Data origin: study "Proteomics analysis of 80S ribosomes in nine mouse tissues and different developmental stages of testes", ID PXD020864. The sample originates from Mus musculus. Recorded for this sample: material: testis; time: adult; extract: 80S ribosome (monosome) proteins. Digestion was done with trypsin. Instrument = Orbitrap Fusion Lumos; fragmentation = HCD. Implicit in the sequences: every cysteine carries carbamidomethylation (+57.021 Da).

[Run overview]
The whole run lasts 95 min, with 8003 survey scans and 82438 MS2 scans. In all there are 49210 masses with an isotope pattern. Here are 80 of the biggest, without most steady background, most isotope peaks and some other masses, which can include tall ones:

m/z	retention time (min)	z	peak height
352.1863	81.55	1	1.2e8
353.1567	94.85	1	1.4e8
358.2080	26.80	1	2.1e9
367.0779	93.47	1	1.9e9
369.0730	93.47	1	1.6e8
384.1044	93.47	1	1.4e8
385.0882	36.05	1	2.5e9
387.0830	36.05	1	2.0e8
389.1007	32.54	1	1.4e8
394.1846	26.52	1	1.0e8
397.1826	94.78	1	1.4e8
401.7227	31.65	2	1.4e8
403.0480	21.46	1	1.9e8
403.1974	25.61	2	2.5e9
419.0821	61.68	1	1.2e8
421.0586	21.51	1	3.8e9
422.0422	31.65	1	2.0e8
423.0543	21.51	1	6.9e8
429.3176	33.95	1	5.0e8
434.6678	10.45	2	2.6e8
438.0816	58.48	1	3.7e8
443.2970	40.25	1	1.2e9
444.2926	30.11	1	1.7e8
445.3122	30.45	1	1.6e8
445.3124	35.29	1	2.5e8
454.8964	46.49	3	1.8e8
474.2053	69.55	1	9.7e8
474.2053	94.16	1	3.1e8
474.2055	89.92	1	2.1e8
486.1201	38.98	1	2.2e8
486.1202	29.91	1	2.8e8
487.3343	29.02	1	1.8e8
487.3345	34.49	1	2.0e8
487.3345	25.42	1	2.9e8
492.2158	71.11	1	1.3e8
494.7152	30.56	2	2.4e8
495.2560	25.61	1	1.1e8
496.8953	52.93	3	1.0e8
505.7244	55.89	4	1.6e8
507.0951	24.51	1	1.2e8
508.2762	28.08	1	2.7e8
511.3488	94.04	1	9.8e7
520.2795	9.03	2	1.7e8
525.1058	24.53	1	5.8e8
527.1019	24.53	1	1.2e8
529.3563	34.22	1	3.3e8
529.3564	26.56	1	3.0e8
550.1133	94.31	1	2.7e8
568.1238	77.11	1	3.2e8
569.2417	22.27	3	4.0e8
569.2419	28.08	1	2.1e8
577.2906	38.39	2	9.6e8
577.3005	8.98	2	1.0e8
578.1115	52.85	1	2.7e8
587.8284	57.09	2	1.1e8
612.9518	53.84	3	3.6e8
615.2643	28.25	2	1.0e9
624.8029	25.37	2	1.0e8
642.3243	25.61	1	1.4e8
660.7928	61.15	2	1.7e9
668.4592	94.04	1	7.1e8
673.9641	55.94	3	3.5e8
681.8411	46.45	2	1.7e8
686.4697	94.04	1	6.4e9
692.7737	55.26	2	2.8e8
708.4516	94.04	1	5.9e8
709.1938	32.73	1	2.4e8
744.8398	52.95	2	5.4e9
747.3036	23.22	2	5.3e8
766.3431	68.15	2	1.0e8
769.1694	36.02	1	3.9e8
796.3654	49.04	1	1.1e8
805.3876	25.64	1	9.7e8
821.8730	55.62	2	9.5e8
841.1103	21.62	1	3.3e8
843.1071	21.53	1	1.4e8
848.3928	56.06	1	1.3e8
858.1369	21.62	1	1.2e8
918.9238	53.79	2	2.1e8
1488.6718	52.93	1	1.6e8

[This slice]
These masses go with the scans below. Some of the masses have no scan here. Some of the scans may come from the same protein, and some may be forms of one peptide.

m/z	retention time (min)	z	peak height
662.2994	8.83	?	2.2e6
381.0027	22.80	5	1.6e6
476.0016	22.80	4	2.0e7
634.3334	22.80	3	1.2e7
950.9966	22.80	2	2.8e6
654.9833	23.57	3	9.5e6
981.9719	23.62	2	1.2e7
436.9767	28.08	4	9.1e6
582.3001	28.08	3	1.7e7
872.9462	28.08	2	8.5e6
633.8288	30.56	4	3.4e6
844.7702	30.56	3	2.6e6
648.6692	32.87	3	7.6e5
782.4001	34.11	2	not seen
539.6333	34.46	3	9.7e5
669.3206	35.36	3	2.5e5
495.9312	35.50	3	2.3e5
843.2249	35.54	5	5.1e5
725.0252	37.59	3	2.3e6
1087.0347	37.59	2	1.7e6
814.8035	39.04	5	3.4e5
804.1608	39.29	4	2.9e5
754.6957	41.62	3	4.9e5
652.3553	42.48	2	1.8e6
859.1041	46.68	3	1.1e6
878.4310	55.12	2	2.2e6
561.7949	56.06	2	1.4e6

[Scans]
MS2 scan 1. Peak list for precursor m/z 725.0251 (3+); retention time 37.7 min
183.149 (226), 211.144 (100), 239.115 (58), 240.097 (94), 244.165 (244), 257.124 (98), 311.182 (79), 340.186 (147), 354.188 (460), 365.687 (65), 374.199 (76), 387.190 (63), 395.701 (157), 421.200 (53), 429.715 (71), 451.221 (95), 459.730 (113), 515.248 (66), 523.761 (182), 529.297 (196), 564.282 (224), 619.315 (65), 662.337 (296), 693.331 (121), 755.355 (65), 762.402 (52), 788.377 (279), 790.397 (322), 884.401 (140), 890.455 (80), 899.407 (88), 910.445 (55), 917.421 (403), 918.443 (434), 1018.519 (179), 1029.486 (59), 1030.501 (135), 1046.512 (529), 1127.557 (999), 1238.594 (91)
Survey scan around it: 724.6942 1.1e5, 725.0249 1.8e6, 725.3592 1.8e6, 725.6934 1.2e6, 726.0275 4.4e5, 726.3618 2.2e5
Assignments: 244.165 is y2 +PK, 529.297 is y5 +GVE, 788.377 is y8 +GSD, 917.421 is y9 +E, 1030.501 is y10 +I, 1127.557 is y11 +P, 564.282 is y11^2+, 910.445 is y17^2+, 354.188 is b3 +(+43.01)-GPR, 662.337 is b6 +PPN, 790.397 is b7 +Q, 395.701 is b7^2+, 459.730 is b8^2+ +Q, 1046.512 is b9 +Q, 523.761 is b9^2+, 899.407 is y9-H2O, 1238.594 is y12-NH3, 387.190 is b7-NH3^2+, 451.221 is b8-NH3^2+, 1029.486 is b9-NH3, 515.248 is b9-NH3^2+, 762.402 is a7, 1018.519 is a9, 183.149 is PI-CO internal, 211.144 is PI internal, 257.124 is QQ internal, 340.186 is PIE internal, 693.331 is PPNQQQ internal
Peptide: (+43.01)-GPRPPNQQQPIEGSDGVEPK
P(correct): 80%
Protein: Y-box-binding protein 2 (Ybx2, Q9Z2C8), if the peptide is right

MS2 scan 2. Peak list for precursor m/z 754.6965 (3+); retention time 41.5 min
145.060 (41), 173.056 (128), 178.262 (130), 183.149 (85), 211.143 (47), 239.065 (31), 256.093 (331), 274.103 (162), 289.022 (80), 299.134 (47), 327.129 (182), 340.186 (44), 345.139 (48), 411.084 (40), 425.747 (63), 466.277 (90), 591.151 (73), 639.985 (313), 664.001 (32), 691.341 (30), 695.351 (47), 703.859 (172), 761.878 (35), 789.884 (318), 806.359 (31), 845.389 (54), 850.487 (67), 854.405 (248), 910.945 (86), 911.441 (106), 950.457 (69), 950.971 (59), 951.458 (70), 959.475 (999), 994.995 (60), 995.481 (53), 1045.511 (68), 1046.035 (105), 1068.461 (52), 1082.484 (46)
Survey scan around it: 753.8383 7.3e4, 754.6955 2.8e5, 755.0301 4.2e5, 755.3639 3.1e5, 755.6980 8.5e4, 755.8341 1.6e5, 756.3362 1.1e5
Assignments: 466.277 is y4, 850.487 is y7 +ERV, 425.747 is y7^2+, 703.859 is y12^2+, 789.884 is y14^2+ +GD, 854.405 is y15^2+ +E, 910.945 is y16^2+ +L, 959.475 is y17^2+ +P, 639.985 is y17^3+, 994.995 is y18^2+ +A, 1045.511 is y19^2+ +T, 173.056 is b1 +(+43.01)-E, 274.103 is b2 +T, 345.139 is b3 +A, 695.351 is y12-NH3^2+, 256.093 is b2-H2O, 327.129 is b3-H2O, 145.060 is a1, 183.149 is PL-CO internal, 211.143 is PL internal, 340.186 is PLE internal, 911.441 is y16^2+ isotope
Peptide: (+43.01)-ETAPLEGDQQQGDERVPPPR
P(correct): 40%
Protein: Y-box-binding protein 2 (Ybx2, Q9Z2C8), if the peptide is right

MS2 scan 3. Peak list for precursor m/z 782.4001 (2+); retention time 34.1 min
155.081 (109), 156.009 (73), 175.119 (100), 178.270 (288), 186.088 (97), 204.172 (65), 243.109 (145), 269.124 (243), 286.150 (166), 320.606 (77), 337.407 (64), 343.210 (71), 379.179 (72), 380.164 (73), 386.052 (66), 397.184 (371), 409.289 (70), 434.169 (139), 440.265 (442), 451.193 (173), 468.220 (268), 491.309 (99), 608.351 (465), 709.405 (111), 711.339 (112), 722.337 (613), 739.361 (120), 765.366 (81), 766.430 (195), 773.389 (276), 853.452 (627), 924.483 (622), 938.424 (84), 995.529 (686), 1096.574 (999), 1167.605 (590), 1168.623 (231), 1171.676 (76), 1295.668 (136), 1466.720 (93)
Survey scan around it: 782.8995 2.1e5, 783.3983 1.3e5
Assignments: 175.119 is y1 +R, 343.210 is y3 +PA, 440.265 is y4 +P, 608.351 is y6 +PA, 709.405 is y7 +T, 766.430 is y8 +G, 853.452 is y9 +S, 924.483 is y10 +A, 995.529 is y11 +A, 1096.574 is y12 +T, 1167.605 is y13 +A, 1295.668 is y14 +Q, 1466.720 is y16 +GN, 155.081 is b2 +PG, 269.124 is b3 +N, 397.184 is b4 +Q, 468.220 is b5 +A, 711.339 is b8 +TAA, 379.179 is b4-H2O, 451.193 is b5-NH3, 938.424 is b11-H2O, 773.389 is precursor-H2O^2+, 243.109 is NQ internal
Peptide: PGNQATAASGTPAPPAR
P(correct): 99%
Protein: Y-box-binding protein 2 (Ybx2, Q9Z2C8)

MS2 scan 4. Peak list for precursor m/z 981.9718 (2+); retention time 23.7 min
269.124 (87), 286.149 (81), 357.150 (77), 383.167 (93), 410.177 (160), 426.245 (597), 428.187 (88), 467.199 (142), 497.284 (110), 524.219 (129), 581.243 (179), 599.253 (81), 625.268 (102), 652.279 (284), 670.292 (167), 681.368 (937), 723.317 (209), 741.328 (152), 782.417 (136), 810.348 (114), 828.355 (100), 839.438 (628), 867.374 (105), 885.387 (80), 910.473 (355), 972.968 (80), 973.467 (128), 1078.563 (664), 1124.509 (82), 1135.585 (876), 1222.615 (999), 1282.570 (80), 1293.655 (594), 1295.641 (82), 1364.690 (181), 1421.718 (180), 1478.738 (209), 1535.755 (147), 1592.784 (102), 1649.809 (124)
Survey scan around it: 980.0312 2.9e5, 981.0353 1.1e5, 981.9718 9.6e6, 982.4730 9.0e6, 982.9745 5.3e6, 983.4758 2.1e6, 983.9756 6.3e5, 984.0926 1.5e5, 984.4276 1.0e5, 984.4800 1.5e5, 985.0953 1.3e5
Assignments: 426.245 is y4, 497.284 is y5 +A, 681.368 is y7 +PS, 782.417 is y8 +T, 839.438 is y9 +G, 910.473 is y10 +A, 1078.563 is y12 +PA, 1135.585 is y13 +G, 1222.615 is y14 +S, 1293.655 is y15 +A, 1364.690 is y16 +A, 1421.718 is y17 +G, 1478.738 is y18 +G, 1535.755 is y19 +G, 1592.784 is y20 +G, 1649.809 is y21 +G, 428.187 is b7, 599.253 is b10 +GGG, 670.292 is b11 +A, 741.328 is b12 +A, 828.355 is b13 +S, 885.387 is b14 +G, 1124.509 is b17 +PAA, 1282.570 is b19 +GT, 410.177 is b7-H2O, 467.199 is b8-H2O, 524.219 is b9-H2O, 581.243 is b10-H2O, 652.279 is b11-H2O, 723.317 is b12-H2O, 810.348 is b13-H2O, 867.374 is b14-H2O, 972.968 is precursor-H2O^2+, 973.467 is precursor-NH3^2+
Peptide: AGGGAGGGGGAASGPAAGTPSAPGPR
P(correct): 99%
Protein: a variant or close relative of Y-box-binding protein 2 (Ybx2, Q9Z2C8)

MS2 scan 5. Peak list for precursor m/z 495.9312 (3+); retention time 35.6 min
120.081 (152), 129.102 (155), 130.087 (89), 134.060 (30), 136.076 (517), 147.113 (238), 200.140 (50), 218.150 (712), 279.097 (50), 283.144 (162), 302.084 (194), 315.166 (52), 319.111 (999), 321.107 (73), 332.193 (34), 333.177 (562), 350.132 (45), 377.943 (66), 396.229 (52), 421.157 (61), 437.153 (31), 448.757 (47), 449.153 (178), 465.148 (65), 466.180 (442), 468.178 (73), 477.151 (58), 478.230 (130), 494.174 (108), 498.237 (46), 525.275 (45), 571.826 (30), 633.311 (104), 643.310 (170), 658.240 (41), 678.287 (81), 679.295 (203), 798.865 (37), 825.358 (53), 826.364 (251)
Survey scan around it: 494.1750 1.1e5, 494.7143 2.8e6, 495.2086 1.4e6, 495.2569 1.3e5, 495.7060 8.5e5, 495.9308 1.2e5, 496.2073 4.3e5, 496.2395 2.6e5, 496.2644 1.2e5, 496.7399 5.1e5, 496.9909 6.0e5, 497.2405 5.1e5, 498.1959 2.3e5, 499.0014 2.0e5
Assignments: no assignments
Peptide: unknown

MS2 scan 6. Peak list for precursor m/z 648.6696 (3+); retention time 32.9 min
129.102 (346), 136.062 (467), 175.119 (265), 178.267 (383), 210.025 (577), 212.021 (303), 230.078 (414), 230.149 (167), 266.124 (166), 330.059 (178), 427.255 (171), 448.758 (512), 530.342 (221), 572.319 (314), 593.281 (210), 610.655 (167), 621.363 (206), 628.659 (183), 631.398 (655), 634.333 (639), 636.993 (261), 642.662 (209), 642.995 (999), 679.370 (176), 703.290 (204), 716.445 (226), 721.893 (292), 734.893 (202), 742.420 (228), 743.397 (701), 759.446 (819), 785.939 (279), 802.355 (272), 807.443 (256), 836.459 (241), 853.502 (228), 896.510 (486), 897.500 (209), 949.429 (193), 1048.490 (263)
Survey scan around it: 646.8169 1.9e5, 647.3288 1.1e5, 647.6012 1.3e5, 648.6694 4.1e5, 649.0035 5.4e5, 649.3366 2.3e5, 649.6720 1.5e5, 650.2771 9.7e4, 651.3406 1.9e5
Assignments: 175.119 is y1 +R, 530.342 is y4 +AIK(+43.01), 759.446 is y6 +QT, 896.510 is y7 +H, 448.758 is y7^2+, 621.363 is y10^2+ +VFV, 743.397 is y12^2+ +ED, 807.443 is y13^2+ +K, 610.655 is y15^3+ +DT, 230.078 is b2 +ND, 703.290 is b6, 802.355 is b7 +V, 949.429 is b8 +F, 1048.490 is b9 +V, 593.281 is b10^2+ +H, 742.420 is y6-NH3, 642.662 is precursor-H2O^3+, 642.995 is precursor-NH3^3+, 230.149 is TK internal, 266.124 is HQ internal
Peptide: NDTKEDVFVHQTAIK(+43.01)R
P(correct): 90%
Protein: Y-box-binding protein 2 (Ybx2, Q9Z2C8)

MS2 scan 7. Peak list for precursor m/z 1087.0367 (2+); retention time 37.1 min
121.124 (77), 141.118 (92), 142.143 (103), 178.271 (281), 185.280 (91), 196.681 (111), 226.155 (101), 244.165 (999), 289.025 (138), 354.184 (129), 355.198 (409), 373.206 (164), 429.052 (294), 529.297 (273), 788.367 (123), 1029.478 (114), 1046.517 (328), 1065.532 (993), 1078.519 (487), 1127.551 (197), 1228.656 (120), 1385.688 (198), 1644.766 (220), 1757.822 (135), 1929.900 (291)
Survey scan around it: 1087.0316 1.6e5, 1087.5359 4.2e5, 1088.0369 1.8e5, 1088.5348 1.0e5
Assignments: 244.165 is y2 +PK, 373.206 is y3 +E, 529.297 is y5 +GV, 788.367 is y8 +GSD, 1127.551 is y11 +PIE, 354.184 is b3 +(+43.01)-GPR, 1046.517 is b9, 1385.688 is b12 +PIE, 1644.766 is b15 +GSD, 1929.900 is b18 +GVE, 226.155 is y2-H2O, 355.198 is y3-H2O, 1029.478 is b9-NH3, 1078.519 is precursor-NH3^2+
Peptide: (+43.01)-GPRPPNQQQPIEGSDGVEPK
P(correct): 35%
Protein: Y-box-binding protein 2 (Ybx2, Q9Z2C8), if the peptide is right

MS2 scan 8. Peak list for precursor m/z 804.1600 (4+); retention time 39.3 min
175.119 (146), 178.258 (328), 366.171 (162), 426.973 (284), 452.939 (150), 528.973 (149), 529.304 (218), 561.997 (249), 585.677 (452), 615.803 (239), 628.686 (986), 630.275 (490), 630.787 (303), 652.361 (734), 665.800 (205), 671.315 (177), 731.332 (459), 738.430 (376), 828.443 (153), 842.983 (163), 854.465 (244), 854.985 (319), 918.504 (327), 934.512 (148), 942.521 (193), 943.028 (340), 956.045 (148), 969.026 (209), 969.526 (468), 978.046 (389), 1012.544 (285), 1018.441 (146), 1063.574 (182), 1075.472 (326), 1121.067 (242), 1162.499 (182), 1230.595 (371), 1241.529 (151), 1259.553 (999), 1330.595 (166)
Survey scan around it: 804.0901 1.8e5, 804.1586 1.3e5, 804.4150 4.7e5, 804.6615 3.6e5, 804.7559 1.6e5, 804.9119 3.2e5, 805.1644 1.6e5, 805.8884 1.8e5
Assignments: 175.119 is y1 +R, 731.332 is y7, 366.171 is y7^2+, 1018.441 is y10 +GTE, 1075.472 is y11 +G, 1162.499 is y12 +S, 1259.553 is y13 +P, 630.275 is y13^2+, 1330.595 is y14 +A, 665.800 is y14^2+, 452.939 is b12^3+, 528.973 is b14^3+ +PM, 561.997 is b15^3+ +V, 585.677 is b16^3+ +A, 942.521 is b17^2+ +E, 628.686 is b17^3+, 978.046 is b18^2+ +A, 652.361 is b18^3+, 828.443 is b24^3+, 1241.529 is y13-H2O, 969.026 is b18-H2O^2+, 969.526 is b18-NH3^2+, 529.304 is b14^3+ isotope, 943.028 is b17^2+ isotope
Peptide: RFIPRPRPAAPPPMVAEAPSGGTEPGSEGER
P(correct): 90%
Protein: Y-box-binding protein 2 (Ybx2, Q9Z2C8)

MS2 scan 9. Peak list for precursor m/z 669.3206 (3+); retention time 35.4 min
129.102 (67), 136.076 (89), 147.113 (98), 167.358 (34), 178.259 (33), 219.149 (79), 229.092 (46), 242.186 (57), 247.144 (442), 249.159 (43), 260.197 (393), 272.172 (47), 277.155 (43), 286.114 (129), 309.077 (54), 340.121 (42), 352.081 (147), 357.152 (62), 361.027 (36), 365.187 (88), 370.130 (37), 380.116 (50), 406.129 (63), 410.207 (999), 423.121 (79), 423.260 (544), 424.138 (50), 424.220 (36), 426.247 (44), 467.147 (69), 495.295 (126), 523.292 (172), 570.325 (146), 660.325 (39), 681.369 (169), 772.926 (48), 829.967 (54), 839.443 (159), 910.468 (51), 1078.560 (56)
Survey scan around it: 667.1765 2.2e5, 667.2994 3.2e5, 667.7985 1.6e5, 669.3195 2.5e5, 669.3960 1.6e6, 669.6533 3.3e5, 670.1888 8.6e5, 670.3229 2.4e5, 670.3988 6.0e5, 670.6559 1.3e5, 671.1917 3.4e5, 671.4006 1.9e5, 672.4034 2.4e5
Assignments: 272.172 is y2 +PR, 426.247 is y4 +PG, 681.369 is y7 +PSA, 839.443 is y9 +GT, 910.468 is y10 +A, 1078.560 is y12 +PA, 229.092 is b3 +(+43.01)-AGG, 286.114 is b4 +G, 357.152 is b5 +A
Peptide: (+43.01)-AGGGAGGGGGAASGPAAGTPSAPGPR
P(correct): 40%
Protein: a variant or close relative of Y-box-binding protein 2 (Ybx2, Q9Z2C8), if the peptide is right

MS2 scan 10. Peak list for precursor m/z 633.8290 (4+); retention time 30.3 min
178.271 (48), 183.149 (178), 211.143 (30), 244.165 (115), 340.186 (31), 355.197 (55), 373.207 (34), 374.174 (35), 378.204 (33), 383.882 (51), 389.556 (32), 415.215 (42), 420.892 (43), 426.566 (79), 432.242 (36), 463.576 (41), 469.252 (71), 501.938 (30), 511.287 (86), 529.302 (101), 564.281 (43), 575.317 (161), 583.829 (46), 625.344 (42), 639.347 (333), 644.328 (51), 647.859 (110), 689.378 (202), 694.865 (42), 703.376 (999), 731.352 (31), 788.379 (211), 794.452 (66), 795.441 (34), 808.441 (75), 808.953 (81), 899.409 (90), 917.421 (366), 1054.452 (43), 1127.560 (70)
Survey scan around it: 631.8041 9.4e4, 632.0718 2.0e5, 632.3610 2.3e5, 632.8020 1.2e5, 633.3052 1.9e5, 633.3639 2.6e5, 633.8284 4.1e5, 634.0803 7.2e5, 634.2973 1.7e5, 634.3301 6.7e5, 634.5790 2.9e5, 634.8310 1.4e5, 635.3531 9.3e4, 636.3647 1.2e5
Assignments: 244.165 is y2 +PK, 373.207 is y3 +E, 529.302 is y5 +GV, 644.328 is y6 +D, 731.352 is y7 +S, 788.379 is y8 +G, 917.421 is y9 +E, 1127.560 is y11 +PI, 564.281 is y11^2+, 511.287 is b9^2+, 575.317 is b10^2+ +Q, 383.882 is b10^3+, 639.347 is b11^2+ +Q, 426.566 is b11^3+, 703.376 is b12^2+ +Q, 469.252 is b12^3+, 808.441 is b14^2+ +PI, 355.197 is y3-H2O, 899.409 is y9-H2O, 694.865 is b12-NH3^2+, 183.149 is PI-CO internal, 211.143 is PI internal, 340.186 is PIE internal
Peptide: FVRGPRPPNQQQPIEGSDGVEPK
P(correct): 99%
Protein: Y-box-binding protein 2 (Ybx2, Q9Z2C8)

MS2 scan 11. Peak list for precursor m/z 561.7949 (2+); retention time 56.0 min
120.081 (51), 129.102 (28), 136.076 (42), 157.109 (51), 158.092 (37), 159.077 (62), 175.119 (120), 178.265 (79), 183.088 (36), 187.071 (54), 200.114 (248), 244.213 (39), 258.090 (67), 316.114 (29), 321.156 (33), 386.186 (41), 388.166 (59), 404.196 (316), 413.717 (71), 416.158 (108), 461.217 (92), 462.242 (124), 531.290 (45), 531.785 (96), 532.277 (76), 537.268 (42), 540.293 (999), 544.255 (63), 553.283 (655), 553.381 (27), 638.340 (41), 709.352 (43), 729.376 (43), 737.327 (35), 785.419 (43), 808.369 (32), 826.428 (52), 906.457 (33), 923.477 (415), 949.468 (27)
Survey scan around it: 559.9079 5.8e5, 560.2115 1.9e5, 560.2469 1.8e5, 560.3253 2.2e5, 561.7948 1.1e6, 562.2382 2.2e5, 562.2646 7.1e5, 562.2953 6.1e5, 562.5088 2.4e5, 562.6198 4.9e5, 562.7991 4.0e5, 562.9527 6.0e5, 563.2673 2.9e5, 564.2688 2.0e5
Assignments: 175.119 is y1 +R, 729.376 is y5, 826.428 is y6 +P, 413.717 is y6^2+, 923.477 is y7 +P, 462.242 is y7^2+, 200.114 is b1 +(+43.01)-R, 638.340 is b5, 785.419 is b6 +F, 157.109 is y1-H2O, 158.092 is y1-NH3, 321.156 is y2-NH3, 906.457 is y7-NH3, 553.283 is precursor-NH3^2+, 120.081 is imm. F, 136.076 is imm. Y
Peptide: (+43.01)-RPPPFFYR
P(correct): 85%
Protein: Y-box-binding protein 2 (Ybx2, Q9Z2C8)

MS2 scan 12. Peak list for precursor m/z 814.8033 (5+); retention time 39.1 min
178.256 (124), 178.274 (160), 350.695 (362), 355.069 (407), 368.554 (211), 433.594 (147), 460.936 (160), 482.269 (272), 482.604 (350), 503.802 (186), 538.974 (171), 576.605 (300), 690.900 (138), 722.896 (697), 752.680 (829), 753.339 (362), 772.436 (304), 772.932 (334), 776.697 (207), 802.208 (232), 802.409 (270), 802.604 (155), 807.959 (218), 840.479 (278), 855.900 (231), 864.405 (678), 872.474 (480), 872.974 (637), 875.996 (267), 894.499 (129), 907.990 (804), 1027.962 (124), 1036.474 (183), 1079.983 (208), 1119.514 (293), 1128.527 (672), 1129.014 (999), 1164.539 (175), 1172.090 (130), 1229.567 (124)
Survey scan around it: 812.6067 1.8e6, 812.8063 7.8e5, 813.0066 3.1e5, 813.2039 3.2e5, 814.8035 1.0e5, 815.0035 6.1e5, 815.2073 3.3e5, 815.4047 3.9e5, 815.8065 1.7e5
Assignments: 350.695 is y6^2+, 864.405 is y16^2+, 576.605 is y16^3+, 1036.474 is y20^2+, 1079.983 is y21^2+ +S, 1128.527 is y22^2+ +P, 752.680 is y22^3+, 503.802 is b9^2+, 368.554 is b10^3+ +P, 722.896 is b13^2+ +PPM(+15.99), 482.269 is b13^3+, 772.436 is b14^2+ +V, 807.959 is b15^2+ +A, 538.974 is b15^3+, 872.474 is b16^2+ +E, 907.990 is b17^2+ +A, 1172.090 is b23^2+, 855.900 is y16-NH3^2+, 1027.962 is y20-NH3^2+, 1119.514 is y22-H2O^2+, 482.604 is b13^3+ isotope, 772.932 is b14^2+ isotope, 872.974 is b16^2+ isotope
Peptide: FIPRPRPAAPPPM(+15.99)VAEAPSGGTEPGSEGERAEDSGQRPR
P(correct): 90%
Protein: Y-box-binding protein 2 (Ybx2, Q9Z2C8)

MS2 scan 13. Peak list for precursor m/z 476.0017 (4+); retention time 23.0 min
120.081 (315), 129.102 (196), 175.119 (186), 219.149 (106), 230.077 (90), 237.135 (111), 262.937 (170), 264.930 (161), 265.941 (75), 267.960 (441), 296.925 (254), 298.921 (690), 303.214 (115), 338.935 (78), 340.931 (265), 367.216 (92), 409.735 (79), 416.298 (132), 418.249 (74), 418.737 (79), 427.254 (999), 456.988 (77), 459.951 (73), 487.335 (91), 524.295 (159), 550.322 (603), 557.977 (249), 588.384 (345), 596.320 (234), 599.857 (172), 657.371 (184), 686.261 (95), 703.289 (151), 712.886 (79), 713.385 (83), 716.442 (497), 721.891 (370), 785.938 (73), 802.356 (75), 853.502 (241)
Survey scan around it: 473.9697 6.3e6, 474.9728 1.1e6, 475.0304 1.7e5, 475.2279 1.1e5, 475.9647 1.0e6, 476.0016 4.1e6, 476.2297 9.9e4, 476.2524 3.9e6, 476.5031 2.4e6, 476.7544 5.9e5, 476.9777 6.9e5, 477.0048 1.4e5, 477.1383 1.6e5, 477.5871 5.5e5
Against scan 6, this peptide measures about 43.01 Da lighter. Recurring here: scan 6's b2, b6, b7 and y1. Shifted by that mass, divided by the ion's charge: that scan's y4 to 487.335, y6 to 716.442, y7 to 853.502, y7^2+ to 427.254, y10^2+ to 599.857.
Assignments: 175.119 is y1 +R, 303.214 is y2 +K, 416.298 is y3 +I, 487.335 is y4 +A, 588.384 is y5 +T, 716.442 is y6 +Q, 853.502 is y7 +H, 427.254 is y7^2+, 550.322 is y9^2+ +FV, 367.216 is y9^3+, 599.857 is y10^2+ +V, 657.371 is y11^2+ +D, 721.891 is y12^2+ +E, 785.938 is y13^2+ +K, 524.295 is y13^3+, 557.977 is y14^3+ +T, 596.320 is y15^3+ +D, 230.077 is b2 +ND, 703.289 is b6, 802.356 is b7 +V, 418.249 is y7-H2O^2+, 418.737 is y7-NH3^2+, 712.886 is y12-H2O^2+, 713.385 is y12-NH3^2+, 686.261 is b6-NH3, 237.135 is VH internal, 120.081 is imm. F
Peptide: NDTKEDVFVHQTAIKR
P(correct): 99%
Protein: Y-box-binding protein 2 (Ybx2, Q9Z2C8)

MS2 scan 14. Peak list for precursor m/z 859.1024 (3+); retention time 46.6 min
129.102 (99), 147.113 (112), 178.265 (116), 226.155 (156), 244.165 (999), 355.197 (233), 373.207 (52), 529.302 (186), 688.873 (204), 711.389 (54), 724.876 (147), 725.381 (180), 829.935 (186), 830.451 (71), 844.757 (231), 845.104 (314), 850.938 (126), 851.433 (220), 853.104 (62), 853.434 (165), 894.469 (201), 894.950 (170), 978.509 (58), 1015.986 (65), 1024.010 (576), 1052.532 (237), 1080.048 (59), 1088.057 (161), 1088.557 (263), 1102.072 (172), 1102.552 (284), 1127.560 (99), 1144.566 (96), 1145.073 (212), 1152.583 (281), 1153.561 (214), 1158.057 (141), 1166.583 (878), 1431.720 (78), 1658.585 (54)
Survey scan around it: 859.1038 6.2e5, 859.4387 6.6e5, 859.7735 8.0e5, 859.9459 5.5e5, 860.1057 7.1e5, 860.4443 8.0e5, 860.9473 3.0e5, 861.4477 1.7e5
Assignments: no assignments
Peptide: none found

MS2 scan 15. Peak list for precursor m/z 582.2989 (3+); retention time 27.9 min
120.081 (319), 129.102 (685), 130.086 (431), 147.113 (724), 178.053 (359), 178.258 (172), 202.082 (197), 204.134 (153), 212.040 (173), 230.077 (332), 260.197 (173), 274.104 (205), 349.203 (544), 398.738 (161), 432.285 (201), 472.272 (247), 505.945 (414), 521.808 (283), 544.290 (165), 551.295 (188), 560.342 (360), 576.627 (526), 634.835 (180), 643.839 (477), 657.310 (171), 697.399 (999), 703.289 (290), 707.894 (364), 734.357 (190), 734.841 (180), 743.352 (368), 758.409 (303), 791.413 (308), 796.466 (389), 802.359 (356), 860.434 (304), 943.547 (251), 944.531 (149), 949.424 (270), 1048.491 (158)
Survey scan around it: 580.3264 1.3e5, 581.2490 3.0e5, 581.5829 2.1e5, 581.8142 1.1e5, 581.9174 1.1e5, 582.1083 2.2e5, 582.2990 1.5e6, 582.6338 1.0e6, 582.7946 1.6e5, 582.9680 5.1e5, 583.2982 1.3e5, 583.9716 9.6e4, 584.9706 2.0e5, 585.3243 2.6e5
Compared with scan 13, this peptide measures about 156.10 Da lighter. The peaks in common include scan 13's b2, b6 and b7. Moved by the same mass: that scan's y2 to 147.113 (y1 here), y3 to 260.197 (y2 here), y5 to 432.285 (y4 here), y6 to 560.342 (y5 here), y7 to 697.399 (y6 here).
Assignments: 147.113 is y1 +K, 260.197 is y2 +I, 432.285 is y4 +TA, 560.342 is y5 +Q, 697.399 is y6 +H, 349.203 is y6^2+, 796.466 is y7 +V, 398.738 is y7^2+, 472.272 is y8^2+ +F, 521.808 is y9^2+ +V, 643.839 is y11^2+ +ED, 707.894 is y12^2+ +K, 758.409 is y13^2+ +T, 505.945 is y13^3+, 544.290 is y14^3+ +D, 230.077 is b2 +ND, 703.289 is b6, 802.359 is b7 +V, 949.424 is b8 +F, 1048.491 is b9 +V, 657.310 is b11^2+ +HQ, 743.352 is b13^2+ +TA, 129.102 is y1-H2O, 130.086 is y1-NH3, 634.835 is y11-H2O^2+, 734.841 is b13-NH3^2+, 202.082 is a2, 576.627 is precursor-NH3^3+, 120.081 is imm. F
Peptide: NDTKEDVFVHQTAIK
P(correct): 99%
Protein: Y-box-binding protein 2 (Ybx2, Q9Z2C8) (or a close relative)

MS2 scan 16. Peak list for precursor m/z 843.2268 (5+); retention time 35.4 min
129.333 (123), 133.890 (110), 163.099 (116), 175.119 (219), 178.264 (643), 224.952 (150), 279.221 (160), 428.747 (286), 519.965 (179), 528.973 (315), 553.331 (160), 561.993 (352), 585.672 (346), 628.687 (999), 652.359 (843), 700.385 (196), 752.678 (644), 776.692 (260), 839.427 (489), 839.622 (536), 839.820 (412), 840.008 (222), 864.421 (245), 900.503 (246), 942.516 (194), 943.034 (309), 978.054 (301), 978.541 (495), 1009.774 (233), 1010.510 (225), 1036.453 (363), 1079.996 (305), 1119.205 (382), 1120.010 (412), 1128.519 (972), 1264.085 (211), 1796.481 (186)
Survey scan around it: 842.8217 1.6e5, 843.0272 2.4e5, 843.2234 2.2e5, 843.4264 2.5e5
Assignments: 175.119 is y1 +R, 700.385 is y6, 864.421 is y16^2+, 1036.453 is y20^2+, 1079.996 is y21^2+ +S, 1128.519 is y22^2+ +P, 752.678 is y22^3+, 1264.085 is y25^2+ +AEA, 528.973 is b14^3+, 561.993 is b15^3+ +V, 585.672 is b16^3+ +A, 942.516 is b17^2+ +E, 628.687 is b17^3+, 978.054 is b18^2+ +A, 652.359 is b18^3+, 1120.010 is y22-NH3^2+, 839.427 is precursor-NH3^5+, 839.622 is precursor-NH3^5+ isotope, 839.820 is precursor-NH3^5+ 2nd isotope
Peptide: RFIPRPRPAAPPPMVAEAPSGGTEPGSEGERAEDSGQRPR isolated at M+2
P(correct): 90%
Protein: Y-box-binding protein 2 (Ybx2, Q9Z2C8)

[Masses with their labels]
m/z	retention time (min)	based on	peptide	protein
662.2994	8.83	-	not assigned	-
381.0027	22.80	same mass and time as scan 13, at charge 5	NDTKEDVFVHQTAIKR	Ybx2
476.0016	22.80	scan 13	NDTKEDVFVHQTAIKR	Ybx2
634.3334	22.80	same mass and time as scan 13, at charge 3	NDTKEDVFVHQTAIKR	Ybx2
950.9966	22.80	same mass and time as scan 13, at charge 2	NDTKEDVFVHQTAIKR	Ybx2
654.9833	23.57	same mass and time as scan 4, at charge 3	AGGGAGGGGGAASGPAAGTPSAPGPR	a variant or close relative of Ybx2
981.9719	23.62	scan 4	AGGGAGGGGGAASGPAAGTPSAPGPR	a variant or close relative of Ybx2
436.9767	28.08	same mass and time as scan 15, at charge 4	NDTKEDVFVHQTAIK	Ybx2 (or a close relative)
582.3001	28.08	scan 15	NDTKEDVFVHQTAIK	Ybx2 (or a close relative)
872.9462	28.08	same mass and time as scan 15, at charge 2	NDTKEDVFVHQTAIK	Ybx2 (or a close relative)
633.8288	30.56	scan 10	FVRGPRPPNQQQPIEGSDGVEPK	Ybx2
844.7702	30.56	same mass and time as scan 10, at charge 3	FVRGPRPPNQQQPIEGSDGVEPK	Ybx2
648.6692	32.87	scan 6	NDTKEDVFVHQTAIK(+43.01)R	Ybx2
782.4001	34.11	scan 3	PGNQATAASGTPAPPAR	Ybx2
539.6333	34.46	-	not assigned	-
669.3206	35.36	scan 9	(+43.01)-AGGGAGGGGGAASGPAAGTPSAPGPR (only a guess)	a variant or close relative of Ybx2, if the peptide is right
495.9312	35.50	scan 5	not assigned	-
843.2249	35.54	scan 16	RFIPRPRPAAPPPMVAEAPSGGTEPGSEGERAEDSGQRPR isolated at M+2	Ybx2
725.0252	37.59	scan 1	(+43.01)-GPRPPNQQQPIEGSDGVEPK (uncertain)	Ybx2, if the peptide is right
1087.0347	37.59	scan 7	(+43.01)-GPRPPNQQQPIEGSDGVEPK (only a guess)	Ybx2, if the peptide is right
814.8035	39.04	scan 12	FIPRPRPAAPPPM(+15.99)VAEAPSGGTEPGSEGERAEDSGQRPR	Ybx2
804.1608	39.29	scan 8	RFIPRPRPAAPPPMVAEAPSGGTEPGSEGER	Ybx2
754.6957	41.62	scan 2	(+43.01)-ETAPLEGDQQQGDERVPPPR (only a guess)	Ybx2, if the peptide is right
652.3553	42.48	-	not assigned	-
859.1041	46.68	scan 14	not assigned	-
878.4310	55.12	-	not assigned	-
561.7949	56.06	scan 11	(+43.01)-RPPPFFYR	Ybx2

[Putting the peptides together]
- Scans 3, 4, 6, 8, 10, 11, 12, 13, 15 and 16: 9 peptides of Y-box-binding protein 2 (Ybx2, Q9Z2C8) or of its close relatives. Scans 1, 2, 7 and 9 may belong here too.